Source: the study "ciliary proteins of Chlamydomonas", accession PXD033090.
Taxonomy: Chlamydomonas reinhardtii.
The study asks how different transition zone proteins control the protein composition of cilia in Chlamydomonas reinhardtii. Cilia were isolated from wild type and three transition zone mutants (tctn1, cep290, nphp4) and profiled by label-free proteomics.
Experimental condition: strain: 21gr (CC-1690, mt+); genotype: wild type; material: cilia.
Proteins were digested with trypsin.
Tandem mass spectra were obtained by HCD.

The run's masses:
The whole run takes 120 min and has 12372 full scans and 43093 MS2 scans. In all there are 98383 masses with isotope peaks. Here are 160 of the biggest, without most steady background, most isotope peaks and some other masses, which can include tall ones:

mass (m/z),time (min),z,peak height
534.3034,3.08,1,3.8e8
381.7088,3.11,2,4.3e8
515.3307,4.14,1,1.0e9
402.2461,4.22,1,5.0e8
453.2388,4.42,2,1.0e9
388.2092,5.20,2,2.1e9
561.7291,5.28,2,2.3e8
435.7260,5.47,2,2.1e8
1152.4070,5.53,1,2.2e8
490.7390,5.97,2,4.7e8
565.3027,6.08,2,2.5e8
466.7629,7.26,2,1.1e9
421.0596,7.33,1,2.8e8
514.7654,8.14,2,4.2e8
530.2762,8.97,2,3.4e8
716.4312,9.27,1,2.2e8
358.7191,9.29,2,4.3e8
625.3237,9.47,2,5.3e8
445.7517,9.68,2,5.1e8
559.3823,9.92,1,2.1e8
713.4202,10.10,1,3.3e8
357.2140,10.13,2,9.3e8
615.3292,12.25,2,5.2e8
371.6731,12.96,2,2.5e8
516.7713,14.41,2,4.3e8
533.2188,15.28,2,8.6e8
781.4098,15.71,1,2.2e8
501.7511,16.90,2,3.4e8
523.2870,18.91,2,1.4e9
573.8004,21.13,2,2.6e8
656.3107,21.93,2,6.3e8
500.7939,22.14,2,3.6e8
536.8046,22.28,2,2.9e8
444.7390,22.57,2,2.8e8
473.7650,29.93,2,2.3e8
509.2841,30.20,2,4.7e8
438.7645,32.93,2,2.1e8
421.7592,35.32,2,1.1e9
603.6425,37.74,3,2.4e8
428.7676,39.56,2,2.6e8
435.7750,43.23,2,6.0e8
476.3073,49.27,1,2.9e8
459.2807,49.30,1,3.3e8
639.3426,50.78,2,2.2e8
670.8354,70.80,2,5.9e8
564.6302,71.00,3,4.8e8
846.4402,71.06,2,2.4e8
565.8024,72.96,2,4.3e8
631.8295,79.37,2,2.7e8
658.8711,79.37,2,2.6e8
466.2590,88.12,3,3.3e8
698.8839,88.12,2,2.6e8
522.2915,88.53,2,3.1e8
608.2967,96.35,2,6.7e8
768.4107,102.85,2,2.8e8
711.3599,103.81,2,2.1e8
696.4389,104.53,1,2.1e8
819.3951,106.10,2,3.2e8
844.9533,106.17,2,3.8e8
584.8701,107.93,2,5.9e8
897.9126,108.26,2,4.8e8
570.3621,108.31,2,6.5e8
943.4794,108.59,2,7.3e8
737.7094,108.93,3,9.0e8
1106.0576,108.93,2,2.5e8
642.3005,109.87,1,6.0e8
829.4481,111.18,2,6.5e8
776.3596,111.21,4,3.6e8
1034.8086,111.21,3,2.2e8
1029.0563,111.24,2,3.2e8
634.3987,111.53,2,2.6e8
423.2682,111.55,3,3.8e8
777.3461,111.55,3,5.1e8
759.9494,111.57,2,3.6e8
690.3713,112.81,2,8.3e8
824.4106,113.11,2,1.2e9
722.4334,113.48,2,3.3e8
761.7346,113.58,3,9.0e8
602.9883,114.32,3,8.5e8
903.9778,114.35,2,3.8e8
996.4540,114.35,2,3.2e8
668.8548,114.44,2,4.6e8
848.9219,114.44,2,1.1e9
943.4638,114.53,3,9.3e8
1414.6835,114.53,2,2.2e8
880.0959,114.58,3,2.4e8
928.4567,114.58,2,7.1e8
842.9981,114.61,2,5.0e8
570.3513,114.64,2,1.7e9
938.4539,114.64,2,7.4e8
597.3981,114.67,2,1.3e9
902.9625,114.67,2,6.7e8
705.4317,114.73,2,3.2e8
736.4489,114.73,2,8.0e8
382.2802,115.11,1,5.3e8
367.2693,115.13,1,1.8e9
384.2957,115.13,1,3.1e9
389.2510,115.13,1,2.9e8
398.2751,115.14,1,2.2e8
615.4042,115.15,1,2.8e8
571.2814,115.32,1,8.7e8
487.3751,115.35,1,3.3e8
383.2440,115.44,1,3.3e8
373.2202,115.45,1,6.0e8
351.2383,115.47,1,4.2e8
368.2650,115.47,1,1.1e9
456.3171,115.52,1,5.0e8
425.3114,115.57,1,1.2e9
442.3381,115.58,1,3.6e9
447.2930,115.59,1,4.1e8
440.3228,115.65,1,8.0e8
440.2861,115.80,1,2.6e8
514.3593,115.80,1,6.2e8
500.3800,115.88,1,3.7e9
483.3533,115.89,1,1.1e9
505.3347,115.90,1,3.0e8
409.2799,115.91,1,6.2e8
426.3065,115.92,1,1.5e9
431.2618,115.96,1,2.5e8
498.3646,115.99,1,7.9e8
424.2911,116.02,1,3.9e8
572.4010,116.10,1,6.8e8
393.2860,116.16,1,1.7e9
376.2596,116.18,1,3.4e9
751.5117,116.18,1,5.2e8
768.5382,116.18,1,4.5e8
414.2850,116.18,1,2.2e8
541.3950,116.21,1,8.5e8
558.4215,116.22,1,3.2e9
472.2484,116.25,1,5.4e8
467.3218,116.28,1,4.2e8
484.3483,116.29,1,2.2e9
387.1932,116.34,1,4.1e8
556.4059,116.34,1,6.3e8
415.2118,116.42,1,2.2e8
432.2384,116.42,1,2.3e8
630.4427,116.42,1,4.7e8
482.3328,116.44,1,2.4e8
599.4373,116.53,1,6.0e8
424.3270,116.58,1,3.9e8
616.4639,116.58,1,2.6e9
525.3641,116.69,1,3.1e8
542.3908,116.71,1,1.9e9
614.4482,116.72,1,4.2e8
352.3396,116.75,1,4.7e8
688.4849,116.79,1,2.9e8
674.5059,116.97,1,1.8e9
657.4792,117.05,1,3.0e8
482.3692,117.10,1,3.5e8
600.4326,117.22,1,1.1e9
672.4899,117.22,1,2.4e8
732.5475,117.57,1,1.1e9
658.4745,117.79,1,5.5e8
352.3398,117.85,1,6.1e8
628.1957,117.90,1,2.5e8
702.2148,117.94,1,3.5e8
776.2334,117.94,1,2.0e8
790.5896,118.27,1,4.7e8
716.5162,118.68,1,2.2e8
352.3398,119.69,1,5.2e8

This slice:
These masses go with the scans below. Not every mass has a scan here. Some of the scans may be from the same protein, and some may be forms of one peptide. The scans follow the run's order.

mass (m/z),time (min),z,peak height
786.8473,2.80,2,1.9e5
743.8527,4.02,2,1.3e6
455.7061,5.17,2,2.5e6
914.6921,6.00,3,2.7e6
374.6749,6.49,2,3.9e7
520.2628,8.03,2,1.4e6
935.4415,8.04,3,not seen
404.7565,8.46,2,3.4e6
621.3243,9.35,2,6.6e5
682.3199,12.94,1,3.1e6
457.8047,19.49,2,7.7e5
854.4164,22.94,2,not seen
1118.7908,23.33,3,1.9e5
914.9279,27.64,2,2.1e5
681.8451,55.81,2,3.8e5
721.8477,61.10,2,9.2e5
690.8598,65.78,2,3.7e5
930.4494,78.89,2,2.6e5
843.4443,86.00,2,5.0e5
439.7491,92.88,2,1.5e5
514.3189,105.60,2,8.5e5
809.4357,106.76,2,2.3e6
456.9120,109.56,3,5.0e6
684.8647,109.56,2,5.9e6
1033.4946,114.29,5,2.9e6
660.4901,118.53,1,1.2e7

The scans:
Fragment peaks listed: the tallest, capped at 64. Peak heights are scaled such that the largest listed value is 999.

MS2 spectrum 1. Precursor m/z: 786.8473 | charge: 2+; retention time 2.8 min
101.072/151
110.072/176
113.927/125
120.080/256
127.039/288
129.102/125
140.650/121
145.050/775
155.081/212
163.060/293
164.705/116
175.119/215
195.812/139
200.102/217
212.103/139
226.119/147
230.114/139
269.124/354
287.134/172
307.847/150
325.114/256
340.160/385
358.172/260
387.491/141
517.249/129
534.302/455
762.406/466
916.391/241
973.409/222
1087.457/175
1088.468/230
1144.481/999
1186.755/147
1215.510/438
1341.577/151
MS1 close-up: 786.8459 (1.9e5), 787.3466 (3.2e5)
Sequence: GAASAAGGGGGGGGGGGGGGGGGR [highly likely]
From: Uncharacterized protein (CHLRE_05g234640v5, A0A2K3DSM6)
Assignments:
  175.119 y1
  517.249 y7
  916.391 y14
  973.409 y15
  1087.457 y17
  1144.481 y18
  1215.510 y19
  200.102 b3
  287.134 b4
  358.172 b5
  269.124 b4-H2O
  340.160 b5-H2O
  101.072 a2
  212.103 internal AAS-H2O
  230.114 internal AAS
  1088.468 y17+i

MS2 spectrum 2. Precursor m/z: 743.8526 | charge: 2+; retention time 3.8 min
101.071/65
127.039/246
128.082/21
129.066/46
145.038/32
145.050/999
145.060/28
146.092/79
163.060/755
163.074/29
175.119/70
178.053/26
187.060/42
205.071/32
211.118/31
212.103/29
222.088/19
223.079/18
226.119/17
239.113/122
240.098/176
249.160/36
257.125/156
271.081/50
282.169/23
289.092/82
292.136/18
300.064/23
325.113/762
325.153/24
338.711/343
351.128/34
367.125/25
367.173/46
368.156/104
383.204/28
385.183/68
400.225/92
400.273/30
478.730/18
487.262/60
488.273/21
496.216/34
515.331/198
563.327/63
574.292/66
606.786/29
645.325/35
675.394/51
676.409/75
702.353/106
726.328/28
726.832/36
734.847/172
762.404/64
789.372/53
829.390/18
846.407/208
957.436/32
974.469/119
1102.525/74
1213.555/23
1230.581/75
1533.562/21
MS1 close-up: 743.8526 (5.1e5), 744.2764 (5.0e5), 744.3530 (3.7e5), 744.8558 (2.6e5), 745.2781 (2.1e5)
Sequence: QQQQQGSGASSPQR [almost certain]
From: Alpha-tubulin N-acetyltransferase (CHLRE_07g345150v5, A0A2K3DKX5)
Assignments:
  175.119 y1
  400.225 y3
  487.262 y4
  574.292 y5
  645.325 y6
  702.353 y7
  789.372 y8
  846.407 y9
  974.469 y10
  1102.525 y11
  1230.581 y12
  257.125 b2
  385.183 b3
  383.204 y3-NH3
  829.390 y9-NH3
  957.436 y10-NH3
  478.730 y10-H2O(2+)
  1213.555 y12-NH3
  606.786 y12-H2O(2+)
  239.113 b2-H2O
  240.098 b2-NH3
  367.173 b3-H2O
  368.156 b3-NH3
  496.216 b4-NH3
  101.071 a1
  734.847 precursor-H2O(2+)

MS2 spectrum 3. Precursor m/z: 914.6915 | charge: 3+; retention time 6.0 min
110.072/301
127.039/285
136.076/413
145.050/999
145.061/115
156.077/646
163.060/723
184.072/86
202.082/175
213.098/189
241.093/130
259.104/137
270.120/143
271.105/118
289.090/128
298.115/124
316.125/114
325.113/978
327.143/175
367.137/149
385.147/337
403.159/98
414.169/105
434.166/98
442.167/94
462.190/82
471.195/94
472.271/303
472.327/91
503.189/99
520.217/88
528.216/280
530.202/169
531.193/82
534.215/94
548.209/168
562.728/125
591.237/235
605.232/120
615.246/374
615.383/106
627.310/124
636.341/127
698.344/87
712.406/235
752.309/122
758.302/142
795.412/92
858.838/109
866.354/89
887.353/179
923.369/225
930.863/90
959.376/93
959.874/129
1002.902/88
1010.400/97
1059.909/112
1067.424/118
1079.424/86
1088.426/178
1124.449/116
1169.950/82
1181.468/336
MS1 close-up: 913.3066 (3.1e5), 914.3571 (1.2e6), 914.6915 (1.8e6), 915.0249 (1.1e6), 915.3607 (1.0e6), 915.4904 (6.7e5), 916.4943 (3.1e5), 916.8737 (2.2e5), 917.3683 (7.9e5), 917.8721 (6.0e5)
Sequence: unidentified

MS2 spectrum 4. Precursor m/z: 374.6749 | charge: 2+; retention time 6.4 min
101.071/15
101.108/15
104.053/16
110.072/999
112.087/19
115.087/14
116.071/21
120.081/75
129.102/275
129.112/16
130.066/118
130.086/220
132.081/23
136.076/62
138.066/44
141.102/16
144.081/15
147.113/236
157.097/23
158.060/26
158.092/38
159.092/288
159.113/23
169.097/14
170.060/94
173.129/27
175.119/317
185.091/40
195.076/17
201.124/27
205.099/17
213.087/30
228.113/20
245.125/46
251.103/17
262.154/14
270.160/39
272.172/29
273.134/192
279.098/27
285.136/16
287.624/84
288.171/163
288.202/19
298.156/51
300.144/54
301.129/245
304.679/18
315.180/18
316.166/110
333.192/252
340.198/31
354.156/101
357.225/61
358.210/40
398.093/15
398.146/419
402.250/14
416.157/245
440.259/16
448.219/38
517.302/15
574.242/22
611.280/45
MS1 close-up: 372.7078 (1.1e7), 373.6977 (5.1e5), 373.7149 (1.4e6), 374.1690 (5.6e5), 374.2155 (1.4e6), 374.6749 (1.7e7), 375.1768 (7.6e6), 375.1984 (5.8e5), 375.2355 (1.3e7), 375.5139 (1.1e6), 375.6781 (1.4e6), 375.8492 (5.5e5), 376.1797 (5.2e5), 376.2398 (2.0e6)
Sequence: unknown

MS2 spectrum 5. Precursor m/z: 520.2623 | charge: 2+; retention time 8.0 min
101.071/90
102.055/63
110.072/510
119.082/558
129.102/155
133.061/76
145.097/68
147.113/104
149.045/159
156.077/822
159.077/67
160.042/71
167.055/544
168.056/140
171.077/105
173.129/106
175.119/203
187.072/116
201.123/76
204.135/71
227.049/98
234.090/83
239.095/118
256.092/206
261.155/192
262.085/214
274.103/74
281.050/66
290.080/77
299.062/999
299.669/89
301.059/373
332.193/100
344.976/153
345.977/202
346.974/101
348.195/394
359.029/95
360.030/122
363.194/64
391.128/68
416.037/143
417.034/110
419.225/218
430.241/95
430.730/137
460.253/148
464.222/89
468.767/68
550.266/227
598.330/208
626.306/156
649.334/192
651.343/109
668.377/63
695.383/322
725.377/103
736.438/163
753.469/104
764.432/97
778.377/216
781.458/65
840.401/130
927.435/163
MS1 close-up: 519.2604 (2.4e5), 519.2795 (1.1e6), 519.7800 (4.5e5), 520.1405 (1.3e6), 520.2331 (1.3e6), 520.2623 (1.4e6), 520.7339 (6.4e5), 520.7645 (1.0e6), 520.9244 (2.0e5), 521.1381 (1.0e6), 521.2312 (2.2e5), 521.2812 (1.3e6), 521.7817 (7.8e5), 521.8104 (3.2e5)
Sequence: ADSAPPAPTGR [highly likely]
From: Uncharacterized protein (CHLRE_05g234640v5, A0A2K3DSM6)
Assignments:
  175.119 y1
  430.241 y4
  598.330 y6
  299.669 y6(2+)
  695.383 y7
  348.195 y7(2+)
  187.072 b2
  274.103 b3
  256.092 b3-H2O
  159.077 a2
Likely interfering peptide: TC[Carbamidomethyl]EVMSAGGK, 2+, precursor 520.23. Ions: y1 147.113, y2 204.135, y3 261.155, b2 262.085, y4 332.193, b3 391.128, y5 419.225, y6 550.266, y7 649.334, y8 778.377

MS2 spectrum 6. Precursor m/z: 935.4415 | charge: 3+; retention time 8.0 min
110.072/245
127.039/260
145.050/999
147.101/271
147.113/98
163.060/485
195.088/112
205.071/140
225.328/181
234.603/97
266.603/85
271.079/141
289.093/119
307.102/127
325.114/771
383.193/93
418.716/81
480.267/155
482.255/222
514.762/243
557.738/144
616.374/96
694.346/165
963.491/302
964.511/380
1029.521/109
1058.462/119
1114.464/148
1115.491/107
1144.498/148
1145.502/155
Sequence: HGAGSGGHAGGPGGGPPGGTSAGTPPAAGGHSAAK selected as M+2 [about even]
From: Alpha-tubulin N-acetyltransferase (CHLRE_07g345150v5, A0A2K3DKX5), if the peptide is right
Assignments:
  147.113 y1
  963.491 y11
  482.255 y11(2+)
  195.088 b2
  1114.464 b15
  557.738 b15(2+)
  1145.502 b30(2+)
  110.072 imm H

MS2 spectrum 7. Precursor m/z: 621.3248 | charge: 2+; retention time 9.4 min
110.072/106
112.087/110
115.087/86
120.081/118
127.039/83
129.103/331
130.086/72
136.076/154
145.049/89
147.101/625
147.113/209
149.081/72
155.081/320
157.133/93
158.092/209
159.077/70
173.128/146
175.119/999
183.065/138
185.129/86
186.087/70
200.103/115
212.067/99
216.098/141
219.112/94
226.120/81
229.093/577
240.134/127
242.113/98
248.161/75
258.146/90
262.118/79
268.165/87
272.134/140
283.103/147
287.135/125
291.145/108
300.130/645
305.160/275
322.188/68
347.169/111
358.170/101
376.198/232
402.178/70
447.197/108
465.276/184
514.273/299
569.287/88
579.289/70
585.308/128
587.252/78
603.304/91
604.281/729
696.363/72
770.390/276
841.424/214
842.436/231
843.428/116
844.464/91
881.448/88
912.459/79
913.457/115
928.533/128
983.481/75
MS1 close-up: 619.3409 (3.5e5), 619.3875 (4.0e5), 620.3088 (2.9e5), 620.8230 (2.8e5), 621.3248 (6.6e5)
Sequence: LSGAAAGQAPGAGGR selected as M+1 [almost certain]
From: Uncharacterized protein (CHLRE_05g234640v5, A0A2K3DSM6)
Assignments:
  175.119 y1
  514.273 y6
  585.308 y7
  770.390 y9
  841.424 y10
  912.459 y11
  258.146 b3
  881.448 b11
  158.092 y1-NH3
  272.134 y3-NH3
  240.134 b3-H2O
  173.128 a2
  186.087 internal GAG
  200.103 internal GAA
  216.098 internal SGA
  226.120 internal APG
  287.135 internal SGAA
  112.087 imm R-NH3
  913.457 y11+i

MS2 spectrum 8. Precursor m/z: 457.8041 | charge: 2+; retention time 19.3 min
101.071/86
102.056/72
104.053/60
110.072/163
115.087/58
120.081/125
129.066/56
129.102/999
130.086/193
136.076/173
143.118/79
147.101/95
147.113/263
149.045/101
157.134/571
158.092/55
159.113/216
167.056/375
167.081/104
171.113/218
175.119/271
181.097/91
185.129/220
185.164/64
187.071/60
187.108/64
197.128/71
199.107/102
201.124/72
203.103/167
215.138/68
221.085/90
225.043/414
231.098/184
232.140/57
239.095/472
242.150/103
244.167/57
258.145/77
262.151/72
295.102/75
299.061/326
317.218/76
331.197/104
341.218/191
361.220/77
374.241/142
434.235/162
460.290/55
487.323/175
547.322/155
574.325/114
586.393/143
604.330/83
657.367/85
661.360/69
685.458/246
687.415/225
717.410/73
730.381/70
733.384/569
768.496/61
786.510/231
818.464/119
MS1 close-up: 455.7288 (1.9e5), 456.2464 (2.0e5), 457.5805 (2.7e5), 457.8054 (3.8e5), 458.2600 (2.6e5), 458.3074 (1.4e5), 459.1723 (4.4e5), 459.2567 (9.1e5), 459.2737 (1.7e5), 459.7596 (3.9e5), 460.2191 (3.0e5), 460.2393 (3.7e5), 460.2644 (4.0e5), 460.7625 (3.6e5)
Sequence: KTVVLGGLK [almost certain]
From: Alpha-tubulin N-acetyltransferase (CHLRE_07g345150v5, A0A2K3DKX5)
Assignments:
  147.113 y1
  317.218 y3
  374.241 y4
  487.323 y5
  244.167 y5(2+)
  586.393 y6
  685.458 y7
  786.510 y8
  768.496 b8
  129.102 y1-H2O
  130.086 y1-NH3

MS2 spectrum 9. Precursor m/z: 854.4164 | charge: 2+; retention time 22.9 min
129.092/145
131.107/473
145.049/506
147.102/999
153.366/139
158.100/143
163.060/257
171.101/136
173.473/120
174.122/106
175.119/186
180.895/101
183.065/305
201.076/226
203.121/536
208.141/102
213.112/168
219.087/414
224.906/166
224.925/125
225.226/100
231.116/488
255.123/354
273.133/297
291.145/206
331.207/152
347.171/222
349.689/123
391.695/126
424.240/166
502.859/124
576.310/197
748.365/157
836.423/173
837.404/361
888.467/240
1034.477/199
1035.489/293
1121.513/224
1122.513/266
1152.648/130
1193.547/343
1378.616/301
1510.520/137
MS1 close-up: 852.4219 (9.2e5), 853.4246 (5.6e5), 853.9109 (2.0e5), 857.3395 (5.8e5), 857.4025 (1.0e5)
Sequence: MVVGQASGQTGDSASGVR selected as M+1 [highly likely]
From: Phospholipid-transporting ATPase (CHLRE_12g536050v5, A0A2K3D566)
Assignments:
  175.119 y1
  331.207 y3
  576.310 y6
  748.365 y8
  1034.477 y11
  1121.513 y12
  231.116 b2
  203.121 a2
  1035.489 y11+i
  1122.513 y12+i

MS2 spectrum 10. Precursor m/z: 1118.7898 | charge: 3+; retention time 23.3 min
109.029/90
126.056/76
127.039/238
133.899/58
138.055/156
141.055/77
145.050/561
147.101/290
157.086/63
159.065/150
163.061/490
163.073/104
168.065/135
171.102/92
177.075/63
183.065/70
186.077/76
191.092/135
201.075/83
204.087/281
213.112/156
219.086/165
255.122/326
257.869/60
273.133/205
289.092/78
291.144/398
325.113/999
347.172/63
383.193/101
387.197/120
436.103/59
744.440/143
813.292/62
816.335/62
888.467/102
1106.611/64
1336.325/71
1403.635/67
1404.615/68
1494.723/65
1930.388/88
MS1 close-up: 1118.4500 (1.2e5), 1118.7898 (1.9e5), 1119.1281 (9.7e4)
Sequence: unidentified

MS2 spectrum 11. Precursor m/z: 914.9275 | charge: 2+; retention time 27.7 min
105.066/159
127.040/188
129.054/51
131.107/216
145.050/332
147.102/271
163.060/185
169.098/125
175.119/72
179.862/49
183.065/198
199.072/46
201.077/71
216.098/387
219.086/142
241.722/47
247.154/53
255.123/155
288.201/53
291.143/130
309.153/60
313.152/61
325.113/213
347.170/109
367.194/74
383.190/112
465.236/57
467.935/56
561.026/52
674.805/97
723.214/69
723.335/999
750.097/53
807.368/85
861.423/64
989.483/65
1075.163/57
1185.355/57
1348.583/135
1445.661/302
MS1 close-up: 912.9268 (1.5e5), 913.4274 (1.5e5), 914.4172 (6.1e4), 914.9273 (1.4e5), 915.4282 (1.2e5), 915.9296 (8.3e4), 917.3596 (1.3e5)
Sequence: SQPAPPMMQSSQQQQR [highly likely]
From: Uncharacterized protein (CHLRE_07g313900v5, A0A2K3DII5)
Assignments:
  175.119 y1
  861.423 y7
  989.483 y8
  1348.583 y11
  674.805 y11(2+)
  1445.661 y12
  723.335 y12(2+)
  807.368 y14(2+)
  216.098 b2
  313.152 b3
  199.072 b2-NH3
  169.098 internal PA

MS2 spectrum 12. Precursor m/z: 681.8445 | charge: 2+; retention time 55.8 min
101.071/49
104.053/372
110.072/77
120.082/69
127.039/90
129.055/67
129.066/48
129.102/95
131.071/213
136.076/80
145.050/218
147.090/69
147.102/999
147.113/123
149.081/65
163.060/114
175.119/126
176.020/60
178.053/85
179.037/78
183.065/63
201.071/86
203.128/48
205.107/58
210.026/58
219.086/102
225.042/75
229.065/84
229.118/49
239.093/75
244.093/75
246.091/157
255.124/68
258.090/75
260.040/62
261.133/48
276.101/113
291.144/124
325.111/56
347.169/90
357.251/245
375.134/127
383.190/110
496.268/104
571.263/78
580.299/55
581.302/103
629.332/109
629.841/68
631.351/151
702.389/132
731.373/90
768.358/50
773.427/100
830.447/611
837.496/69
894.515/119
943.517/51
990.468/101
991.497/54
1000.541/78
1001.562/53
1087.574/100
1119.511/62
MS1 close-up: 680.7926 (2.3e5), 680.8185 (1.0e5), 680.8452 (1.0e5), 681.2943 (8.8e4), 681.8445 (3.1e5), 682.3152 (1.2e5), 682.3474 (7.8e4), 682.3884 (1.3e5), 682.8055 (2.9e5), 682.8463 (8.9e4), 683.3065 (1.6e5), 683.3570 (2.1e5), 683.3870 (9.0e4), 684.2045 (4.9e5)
Sequence: GSMSGIGAAGAAGLSR [almost certain]
From: Uncharacterized protein (CHLRE_07g313900v5, A0A2K3DII5)
Assignments:
  175.119 y1
  631.351 y7
  702.389 y8
  773.427 y9
  830.447 y10
  1087.574 y13
  276.101 b3
  258.090 b3-H2O
  104.053 imm M
Likely interfering peptide: MNEC[Carbamidomethyl]VENMPLK, 2+, precursor 682.81. Ions: y1 147.113, b2 246.091, y3 357.251, b3 375.134, y6 731.373, y8 990.468, y9 1119.511

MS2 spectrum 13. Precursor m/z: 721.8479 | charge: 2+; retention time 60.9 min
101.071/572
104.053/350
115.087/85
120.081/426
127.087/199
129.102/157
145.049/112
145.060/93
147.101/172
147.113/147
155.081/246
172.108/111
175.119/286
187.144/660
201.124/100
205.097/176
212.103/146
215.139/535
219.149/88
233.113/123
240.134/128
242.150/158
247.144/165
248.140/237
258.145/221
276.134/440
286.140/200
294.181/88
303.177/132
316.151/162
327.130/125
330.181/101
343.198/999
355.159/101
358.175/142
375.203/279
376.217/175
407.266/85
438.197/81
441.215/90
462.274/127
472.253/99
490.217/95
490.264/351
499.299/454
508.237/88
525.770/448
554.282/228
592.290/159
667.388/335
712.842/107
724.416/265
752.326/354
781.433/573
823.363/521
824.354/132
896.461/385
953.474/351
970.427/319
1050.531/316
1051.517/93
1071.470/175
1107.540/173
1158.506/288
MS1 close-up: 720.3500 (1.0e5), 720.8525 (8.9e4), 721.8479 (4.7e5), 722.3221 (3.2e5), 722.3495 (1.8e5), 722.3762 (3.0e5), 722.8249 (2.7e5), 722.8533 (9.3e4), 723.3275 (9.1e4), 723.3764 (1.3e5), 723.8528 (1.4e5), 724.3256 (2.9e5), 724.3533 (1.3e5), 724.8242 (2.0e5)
Sequence: FGMGPGN[Deamidated]GGPAPVQR [almost certain]
From: Alpha-tubulin N-acetyltransferase (CHLRE_07g345150v5, A0A2K3DKX5)
Assignments:
  175.119 y1
  303.177 y2
  499.299 y4
  667.388 y6
  724.416 y7
  781.433 y8
  896.461 y9
  953.474 y10
  1050.531 y11
  525.770 y11(2+)
  1107.540 y12
  554.282 y12(2+)
  205.097 b2
  490.217 b5
  712.842 precursor-H2O(2+)
  212.103 internal GPG
  327.130 internal GPGN[Deamidated]
  101.071 imm Q
  104.053 imm M
  120.081 imm F

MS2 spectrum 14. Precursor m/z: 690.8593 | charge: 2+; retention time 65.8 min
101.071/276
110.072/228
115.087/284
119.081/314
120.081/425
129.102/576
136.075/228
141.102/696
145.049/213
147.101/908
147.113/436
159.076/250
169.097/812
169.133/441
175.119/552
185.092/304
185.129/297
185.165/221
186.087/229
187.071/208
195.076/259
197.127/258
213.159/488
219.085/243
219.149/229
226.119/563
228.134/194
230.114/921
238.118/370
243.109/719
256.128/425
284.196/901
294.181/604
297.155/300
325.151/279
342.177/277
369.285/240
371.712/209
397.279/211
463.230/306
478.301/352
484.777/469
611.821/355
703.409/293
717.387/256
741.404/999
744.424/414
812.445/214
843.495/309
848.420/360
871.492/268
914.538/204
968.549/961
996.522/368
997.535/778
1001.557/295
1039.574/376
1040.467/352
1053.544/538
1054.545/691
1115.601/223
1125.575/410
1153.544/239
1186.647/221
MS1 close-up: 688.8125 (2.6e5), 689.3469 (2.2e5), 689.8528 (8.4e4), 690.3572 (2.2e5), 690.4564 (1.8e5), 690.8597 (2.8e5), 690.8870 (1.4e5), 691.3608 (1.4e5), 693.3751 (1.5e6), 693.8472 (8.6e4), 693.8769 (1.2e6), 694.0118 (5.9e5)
Sequence: ASPAGPSAPALGPMR selected as M+1 [almost certain]
From: Uncharacterized protein (CHLRE_08g366101v5, A0A2K3DGV6)
Assignments:
  175.119 y1
  741.404 y7
  812.445 y8
  996.522 y10
  1053.544 y11
  159.076 b2
  256.128 b3
  238.118 b3-H2O
  463.230 b6-H2O
  228.134 a3
  1054.545 y11+i

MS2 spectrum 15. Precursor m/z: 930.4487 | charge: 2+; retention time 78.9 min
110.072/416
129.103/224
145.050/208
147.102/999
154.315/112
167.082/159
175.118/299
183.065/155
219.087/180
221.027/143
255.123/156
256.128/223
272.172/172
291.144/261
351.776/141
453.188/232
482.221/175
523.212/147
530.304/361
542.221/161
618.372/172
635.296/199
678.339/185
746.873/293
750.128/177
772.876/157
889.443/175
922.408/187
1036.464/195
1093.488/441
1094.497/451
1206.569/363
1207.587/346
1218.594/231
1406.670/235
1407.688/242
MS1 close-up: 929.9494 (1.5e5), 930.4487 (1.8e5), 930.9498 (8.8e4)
Sequence: SPMHSILGGGGGYDAVAGGR selected as M+1 [highly likely]
From: Alpha-tubulin N-acetyltransferase (CHLRE_07g345150v5, A0A2K3DKX5)
Assignments:
  175.118 y1
  530.304 y6
  1036.464 y12
  1093.488 y13
  1206.569 y14
  1406.670 y16
  453.188 b4
  167.082 b2-H2O
  635.296 b6-H2O
  110.072 imm H
  1094.497 y13+i

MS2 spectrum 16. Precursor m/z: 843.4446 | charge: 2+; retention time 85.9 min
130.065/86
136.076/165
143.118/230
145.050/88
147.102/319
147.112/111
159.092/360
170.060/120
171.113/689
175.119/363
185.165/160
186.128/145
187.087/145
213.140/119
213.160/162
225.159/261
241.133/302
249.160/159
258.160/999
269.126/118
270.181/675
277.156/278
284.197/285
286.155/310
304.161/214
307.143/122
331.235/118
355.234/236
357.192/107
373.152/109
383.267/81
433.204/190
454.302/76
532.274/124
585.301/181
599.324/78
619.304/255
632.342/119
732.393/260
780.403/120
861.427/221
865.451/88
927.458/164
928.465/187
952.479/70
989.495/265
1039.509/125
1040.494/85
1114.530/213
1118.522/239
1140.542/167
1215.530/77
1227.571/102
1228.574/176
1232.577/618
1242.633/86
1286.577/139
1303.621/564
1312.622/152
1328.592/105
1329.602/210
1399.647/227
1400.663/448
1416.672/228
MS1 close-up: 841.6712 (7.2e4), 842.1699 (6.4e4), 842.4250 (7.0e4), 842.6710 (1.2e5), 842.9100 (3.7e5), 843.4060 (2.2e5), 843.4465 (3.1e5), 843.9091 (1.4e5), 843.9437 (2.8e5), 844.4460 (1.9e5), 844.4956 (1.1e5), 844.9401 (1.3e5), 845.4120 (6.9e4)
Sequence: VAVLANEQELSVEER [almost certain]
From: 14-3-3-like protein (erb14, Q7X7A7)
Assignments:
  175.119 y1
  304.161 y2
  433.204 y3
  532.274 y4
  619.304 y5
  732.393 y6
  861.427 y7
  989.495 y8
  1118.522 y9
  1232.577 y10
  1303.621 y11
  171.113 b2
  270.181 b3
  383.267 b4
  454.302 b5
  286.155 y2-H2O
  1286.577 y11-NH3
  143.118 a2
  185.165 internal VL-CO
  213.160 internal VL
  284.197 internal AVL
  355.234 internal AVLA

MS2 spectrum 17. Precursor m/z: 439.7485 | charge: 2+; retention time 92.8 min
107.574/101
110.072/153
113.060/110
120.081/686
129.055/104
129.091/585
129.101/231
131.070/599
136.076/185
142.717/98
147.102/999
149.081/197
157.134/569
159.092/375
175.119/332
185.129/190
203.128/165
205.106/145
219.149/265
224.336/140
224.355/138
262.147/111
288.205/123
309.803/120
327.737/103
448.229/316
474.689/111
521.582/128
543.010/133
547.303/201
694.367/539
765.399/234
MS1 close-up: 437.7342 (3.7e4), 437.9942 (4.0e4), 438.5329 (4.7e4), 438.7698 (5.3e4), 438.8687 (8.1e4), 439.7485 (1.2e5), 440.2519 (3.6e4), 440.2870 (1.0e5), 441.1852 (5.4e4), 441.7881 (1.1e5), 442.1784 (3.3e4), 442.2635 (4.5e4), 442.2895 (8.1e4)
Sequence: LAFVWSR [almost certain]
From: Uncharacterized protein (CHLRE_05g234640v5, A0A2K3DSM6)
Assignments:
  175.119 y1
  262.147 y2
  448.229 y3
  547.303 y4
  694.367 y5
  765.399 y6
  185.129 b2
  157.134 a2
  120.081 imm F
  159.092 imm W

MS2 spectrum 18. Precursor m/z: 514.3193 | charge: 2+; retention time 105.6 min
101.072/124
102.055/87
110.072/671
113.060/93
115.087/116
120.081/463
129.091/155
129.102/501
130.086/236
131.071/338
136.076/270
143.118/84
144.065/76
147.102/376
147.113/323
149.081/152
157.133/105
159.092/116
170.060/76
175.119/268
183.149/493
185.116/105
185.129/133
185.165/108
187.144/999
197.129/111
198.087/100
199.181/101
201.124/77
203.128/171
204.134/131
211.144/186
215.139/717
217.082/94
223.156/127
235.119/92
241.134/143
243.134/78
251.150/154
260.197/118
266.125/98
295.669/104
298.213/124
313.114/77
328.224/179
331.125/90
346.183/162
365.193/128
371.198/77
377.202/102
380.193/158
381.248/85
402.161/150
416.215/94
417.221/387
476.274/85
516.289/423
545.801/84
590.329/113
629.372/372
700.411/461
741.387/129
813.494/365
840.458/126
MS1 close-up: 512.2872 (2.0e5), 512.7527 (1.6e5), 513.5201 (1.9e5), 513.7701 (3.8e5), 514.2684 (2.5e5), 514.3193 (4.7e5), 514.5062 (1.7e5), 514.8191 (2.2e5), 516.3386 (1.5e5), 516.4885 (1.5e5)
Sequence: TLLALVAGGGR [almost certain]
From: Uncharacterized protein (CHLRE_08g366101v5, A0A2K3DGV6)
Assignments:
  175.119 y1
  346.183 y4
  417.221 y5
  516.289 y6
  629.372 y7
  700.411 y8
  813.494 y9
  215.139 b2
  328.224 b3
  197.129 b2-H2O
  381.248 b4-H2O
  187.144 a2
  298.213 internal LLA

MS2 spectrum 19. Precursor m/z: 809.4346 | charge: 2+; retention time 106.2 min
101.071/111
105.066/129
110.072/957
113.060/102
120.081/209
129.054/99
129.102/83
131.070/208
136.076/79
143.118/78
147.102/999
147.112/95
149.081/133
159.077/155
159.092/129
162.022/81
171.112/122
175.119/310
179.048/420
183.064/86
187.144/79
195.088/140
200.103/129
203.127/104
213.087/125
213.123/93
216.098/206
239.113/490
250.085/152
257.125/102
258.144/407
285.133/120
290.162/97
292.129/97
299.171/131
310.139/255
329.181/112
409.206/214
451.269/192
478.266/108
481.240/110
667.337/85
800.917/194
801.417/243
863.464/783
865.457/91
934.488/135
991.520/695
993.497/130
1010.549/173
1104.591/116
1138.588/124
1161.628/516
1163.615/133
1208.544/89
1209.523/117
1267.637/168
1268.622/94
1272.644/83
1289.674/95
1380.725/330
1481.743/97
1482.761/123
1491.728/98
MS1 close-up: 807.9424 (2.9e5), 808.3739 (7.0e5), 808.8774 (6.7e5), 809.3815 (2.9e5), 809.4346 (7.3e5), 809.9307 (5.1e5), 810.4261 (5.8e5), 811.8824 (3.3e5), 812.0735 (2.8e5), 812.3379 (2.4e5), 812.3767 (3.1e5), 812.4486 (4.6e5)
Sequence: SAVAQGLGAPVTDIYR [almost certain]
From: Alpha-tubulin N-acetyltransferase (CHLRE_07g345150v5, A0A2K3DKX5)
Assignments:
  175.119 y1
  451.269 y3
  667.337 y5
  863.464 y7
  934.488 y8
  991.520 y9
  1104.591 y10
  1161.628 y11
  1289.674 y12
  159.077 b2
  258.144 b3
  329.181 b4
  1272.644 y12-NH3
  800.917 precursor-NH3(2+)
  257.125 internal AQG
  299.171 internal VAQ
  101.071 imm Q
  136.076 imm Y
  801.417 precursor-NH3(2+)+i

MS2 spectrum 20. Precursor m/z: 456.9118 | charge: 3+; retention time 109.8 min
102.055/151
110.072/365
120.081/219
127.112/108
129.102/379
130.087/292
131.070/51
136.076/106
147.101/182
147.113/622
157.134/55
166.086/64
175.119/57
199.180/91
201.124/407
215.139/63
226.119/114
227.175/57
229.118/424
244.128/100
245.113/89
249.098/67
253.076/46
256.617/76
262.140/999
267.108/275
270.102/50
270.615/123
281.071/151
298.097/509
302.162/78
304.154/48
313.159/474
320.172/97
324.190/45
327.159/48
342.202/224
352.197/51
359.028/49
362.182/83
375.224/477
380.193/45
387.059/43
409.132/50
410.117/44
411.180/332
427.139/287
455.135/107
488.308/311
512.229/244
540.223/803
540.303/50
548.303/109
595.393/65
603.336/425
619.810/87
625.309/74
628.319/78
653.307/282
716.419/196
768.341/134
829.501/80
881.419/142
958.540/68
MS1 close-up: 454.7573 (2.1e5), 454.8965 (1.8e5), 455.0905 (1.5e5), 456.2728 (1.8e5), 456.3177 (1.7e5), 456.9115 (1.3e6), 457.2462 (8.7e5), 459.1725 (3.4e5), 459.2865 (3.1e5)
Sequence: IC[Carbamidomethyl]HEILDLLDK [almost certain]
From: 14-3-3-like protein (erb14, Q7X7A7)
Assignments:
  147.113 y1
  262.140 y2
  375.224 y3
  488.308 y4
  603.336 y5
  716.419 y6
  829.501 y7
  958.540 y8
  548.303 y9(2+)
  628.319 y10(2+)
  411.180 b3
  540.223 b4
  270.615 b4(2+)
  653.307 b5
  327.159 b5(2+)
  881.419 b7
  129.102 y1-H2O
  130.087 y1-NH3
  244.128 y2-H2O
  245.113 y2-NH3
  619.810 y10-NH3(2+)
  512.229 a4
  625.309 a5
  199.180 internal IL-CO
  201.124 internal LD-CO
  227.175 internal IL
  229.118 internal LD
  249.098 internal HE-H2O
  267.108 internal HE
  270.102 internal C[Carbamidomethyl]H-CO
  298.097 internal C[Carbamidomethyl]H
  342.202 internal ILD
  362.182 internal HEI-H2O
  380.193 internal HEI
  409.132 internal C[Carbamidomethyl]HE-H2O
  427.139 internal C[Carbamidomethyl]HE
  102.055 imm E
  110.072 imm H

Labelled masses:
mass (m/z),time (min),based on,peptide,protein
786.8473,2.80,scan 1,GAASAAGGGGGGGGGGGGGGGGGR,Uncharacterized protein (A0A2K3DSM6)
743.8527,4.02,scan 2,QQQQQGSGASSPQR,Alpha-tubulin N-acetyltransferase (A0A2K3DKX5)
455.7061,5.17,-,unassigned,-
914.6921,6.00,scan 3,unassigned,-
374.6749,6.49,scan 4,unassigned,-
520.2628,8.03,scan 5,ADSAPPAPTGR,Uncharacterized protein (A0A2K3DSM6)
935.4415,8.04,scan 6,HGAGSGGHAGGPGGGPPGGTSAGTPPAAGGHSAAK selected as M+2 (uncertain),"Alpha-tubulin N-acetyltransferase (A0A2K3DKX5), if the peptide is right"
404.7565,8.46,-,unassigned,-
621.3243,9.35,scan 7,LSGAAAGQAPGAGGR selected as M+1,Uncharacterized protein (A0A2K3DSM6)
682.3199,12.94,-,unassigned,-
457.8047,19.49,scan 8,KTVVLGGLK,Alpha-tubulin N-acetyltransferase (A0A2K3DKX5)
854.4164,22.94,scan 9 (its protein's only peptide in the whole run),MVVGQASGQTGDSASGVR selected as M+1,Phospholipid-transporting ATPase (A0A2K3D566) (rests on one peptide)
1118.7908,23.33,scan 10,unassigned,-
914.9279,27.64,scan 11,SQPAPPMMQSSQQQQR,Uncharacterized protein (A0A2K3DII5)
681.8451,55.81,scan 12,GSMSGIGAAGAAGLSR,Uncharacterized protein (A0A2K3DII5)
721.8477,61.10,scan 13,FGMGPGN[Deamidated]GGPAPVQR,Alpha-tubulin N-acetyltransferase (A0A2K3DKX5)
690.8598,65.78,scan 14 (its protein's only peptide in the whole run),ASPAGPSAPALGPMR selected as M+1,Uncharacterized protein (A0A2K3DGV6) (rests on one peptide)
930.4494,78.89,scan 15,SPMHSILGGGGGYDAVAGGR selected as M+1,Alpha-tubulin N-acetyltransferase (A0A2K3DKX5)
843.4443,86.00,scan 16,VAVLANEQELSVEER,erb14
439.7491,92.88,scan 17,LAFVWSR,Uncharacterized protein (A0A2K3DSM6)
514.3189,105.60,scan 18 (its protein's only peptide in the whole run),TLLALVAGGGR,Uncharacterized protein (A0A2K3DGV6) (rests on one peptide)
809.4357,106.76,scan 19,SAVAQGLGAPVTDIYR,Alpha-tubulin N-acetyltransferase (A0A2K3DKX5)
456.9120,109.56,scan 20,IC[Carbamidomethyl]HEILDLLDK,erb14
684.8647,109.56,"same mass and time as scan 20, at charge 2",IC[Carbamidomethyl]HEILDLLDK,erb14
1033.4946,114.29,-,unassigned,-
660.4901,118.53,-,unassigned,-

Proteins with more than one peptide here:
- Scans 1, 5, 7 and 17: 4 peptides of Uncharacterized protein (CHLRE_05g234640v5, A0A2K3DSM6). These scans cover residues 770-793, 922-936, 2126-2136 and 3391-3397 of its 3529 residues.
- Scans 2, 8, 13, 15 and 19: 5 peptides of Alpha-tubulin N-acetyltransferase (CHLRE_07g345150v5, A0A2K3DKX5). These scans cover residues 46-61, 79-87, 330-343 and 452-486 of its 639 residues. Scan 6 may belong here too.
- Scans 11 and 12: 2 peptides of Uncharacterized protein (CHLRE_07g313900v5, A0A2K3DII5). These scans cover residues 511-526 and 931-946 of its 1040 residues.
- Scans 14 and 18: 2 peptides of Uncharacterized protein (CHLRE_08g366101v5, A0A2K3DGV6). These scans cover residues 31-45 and 1383-1393 of its 2139 residues.
- Scans 16 and 20: 2 peptides of 14-3-3-like protein (erb14, Q7X7A7). These scans cover residues 33-47 and 101-111 of its 247 residues.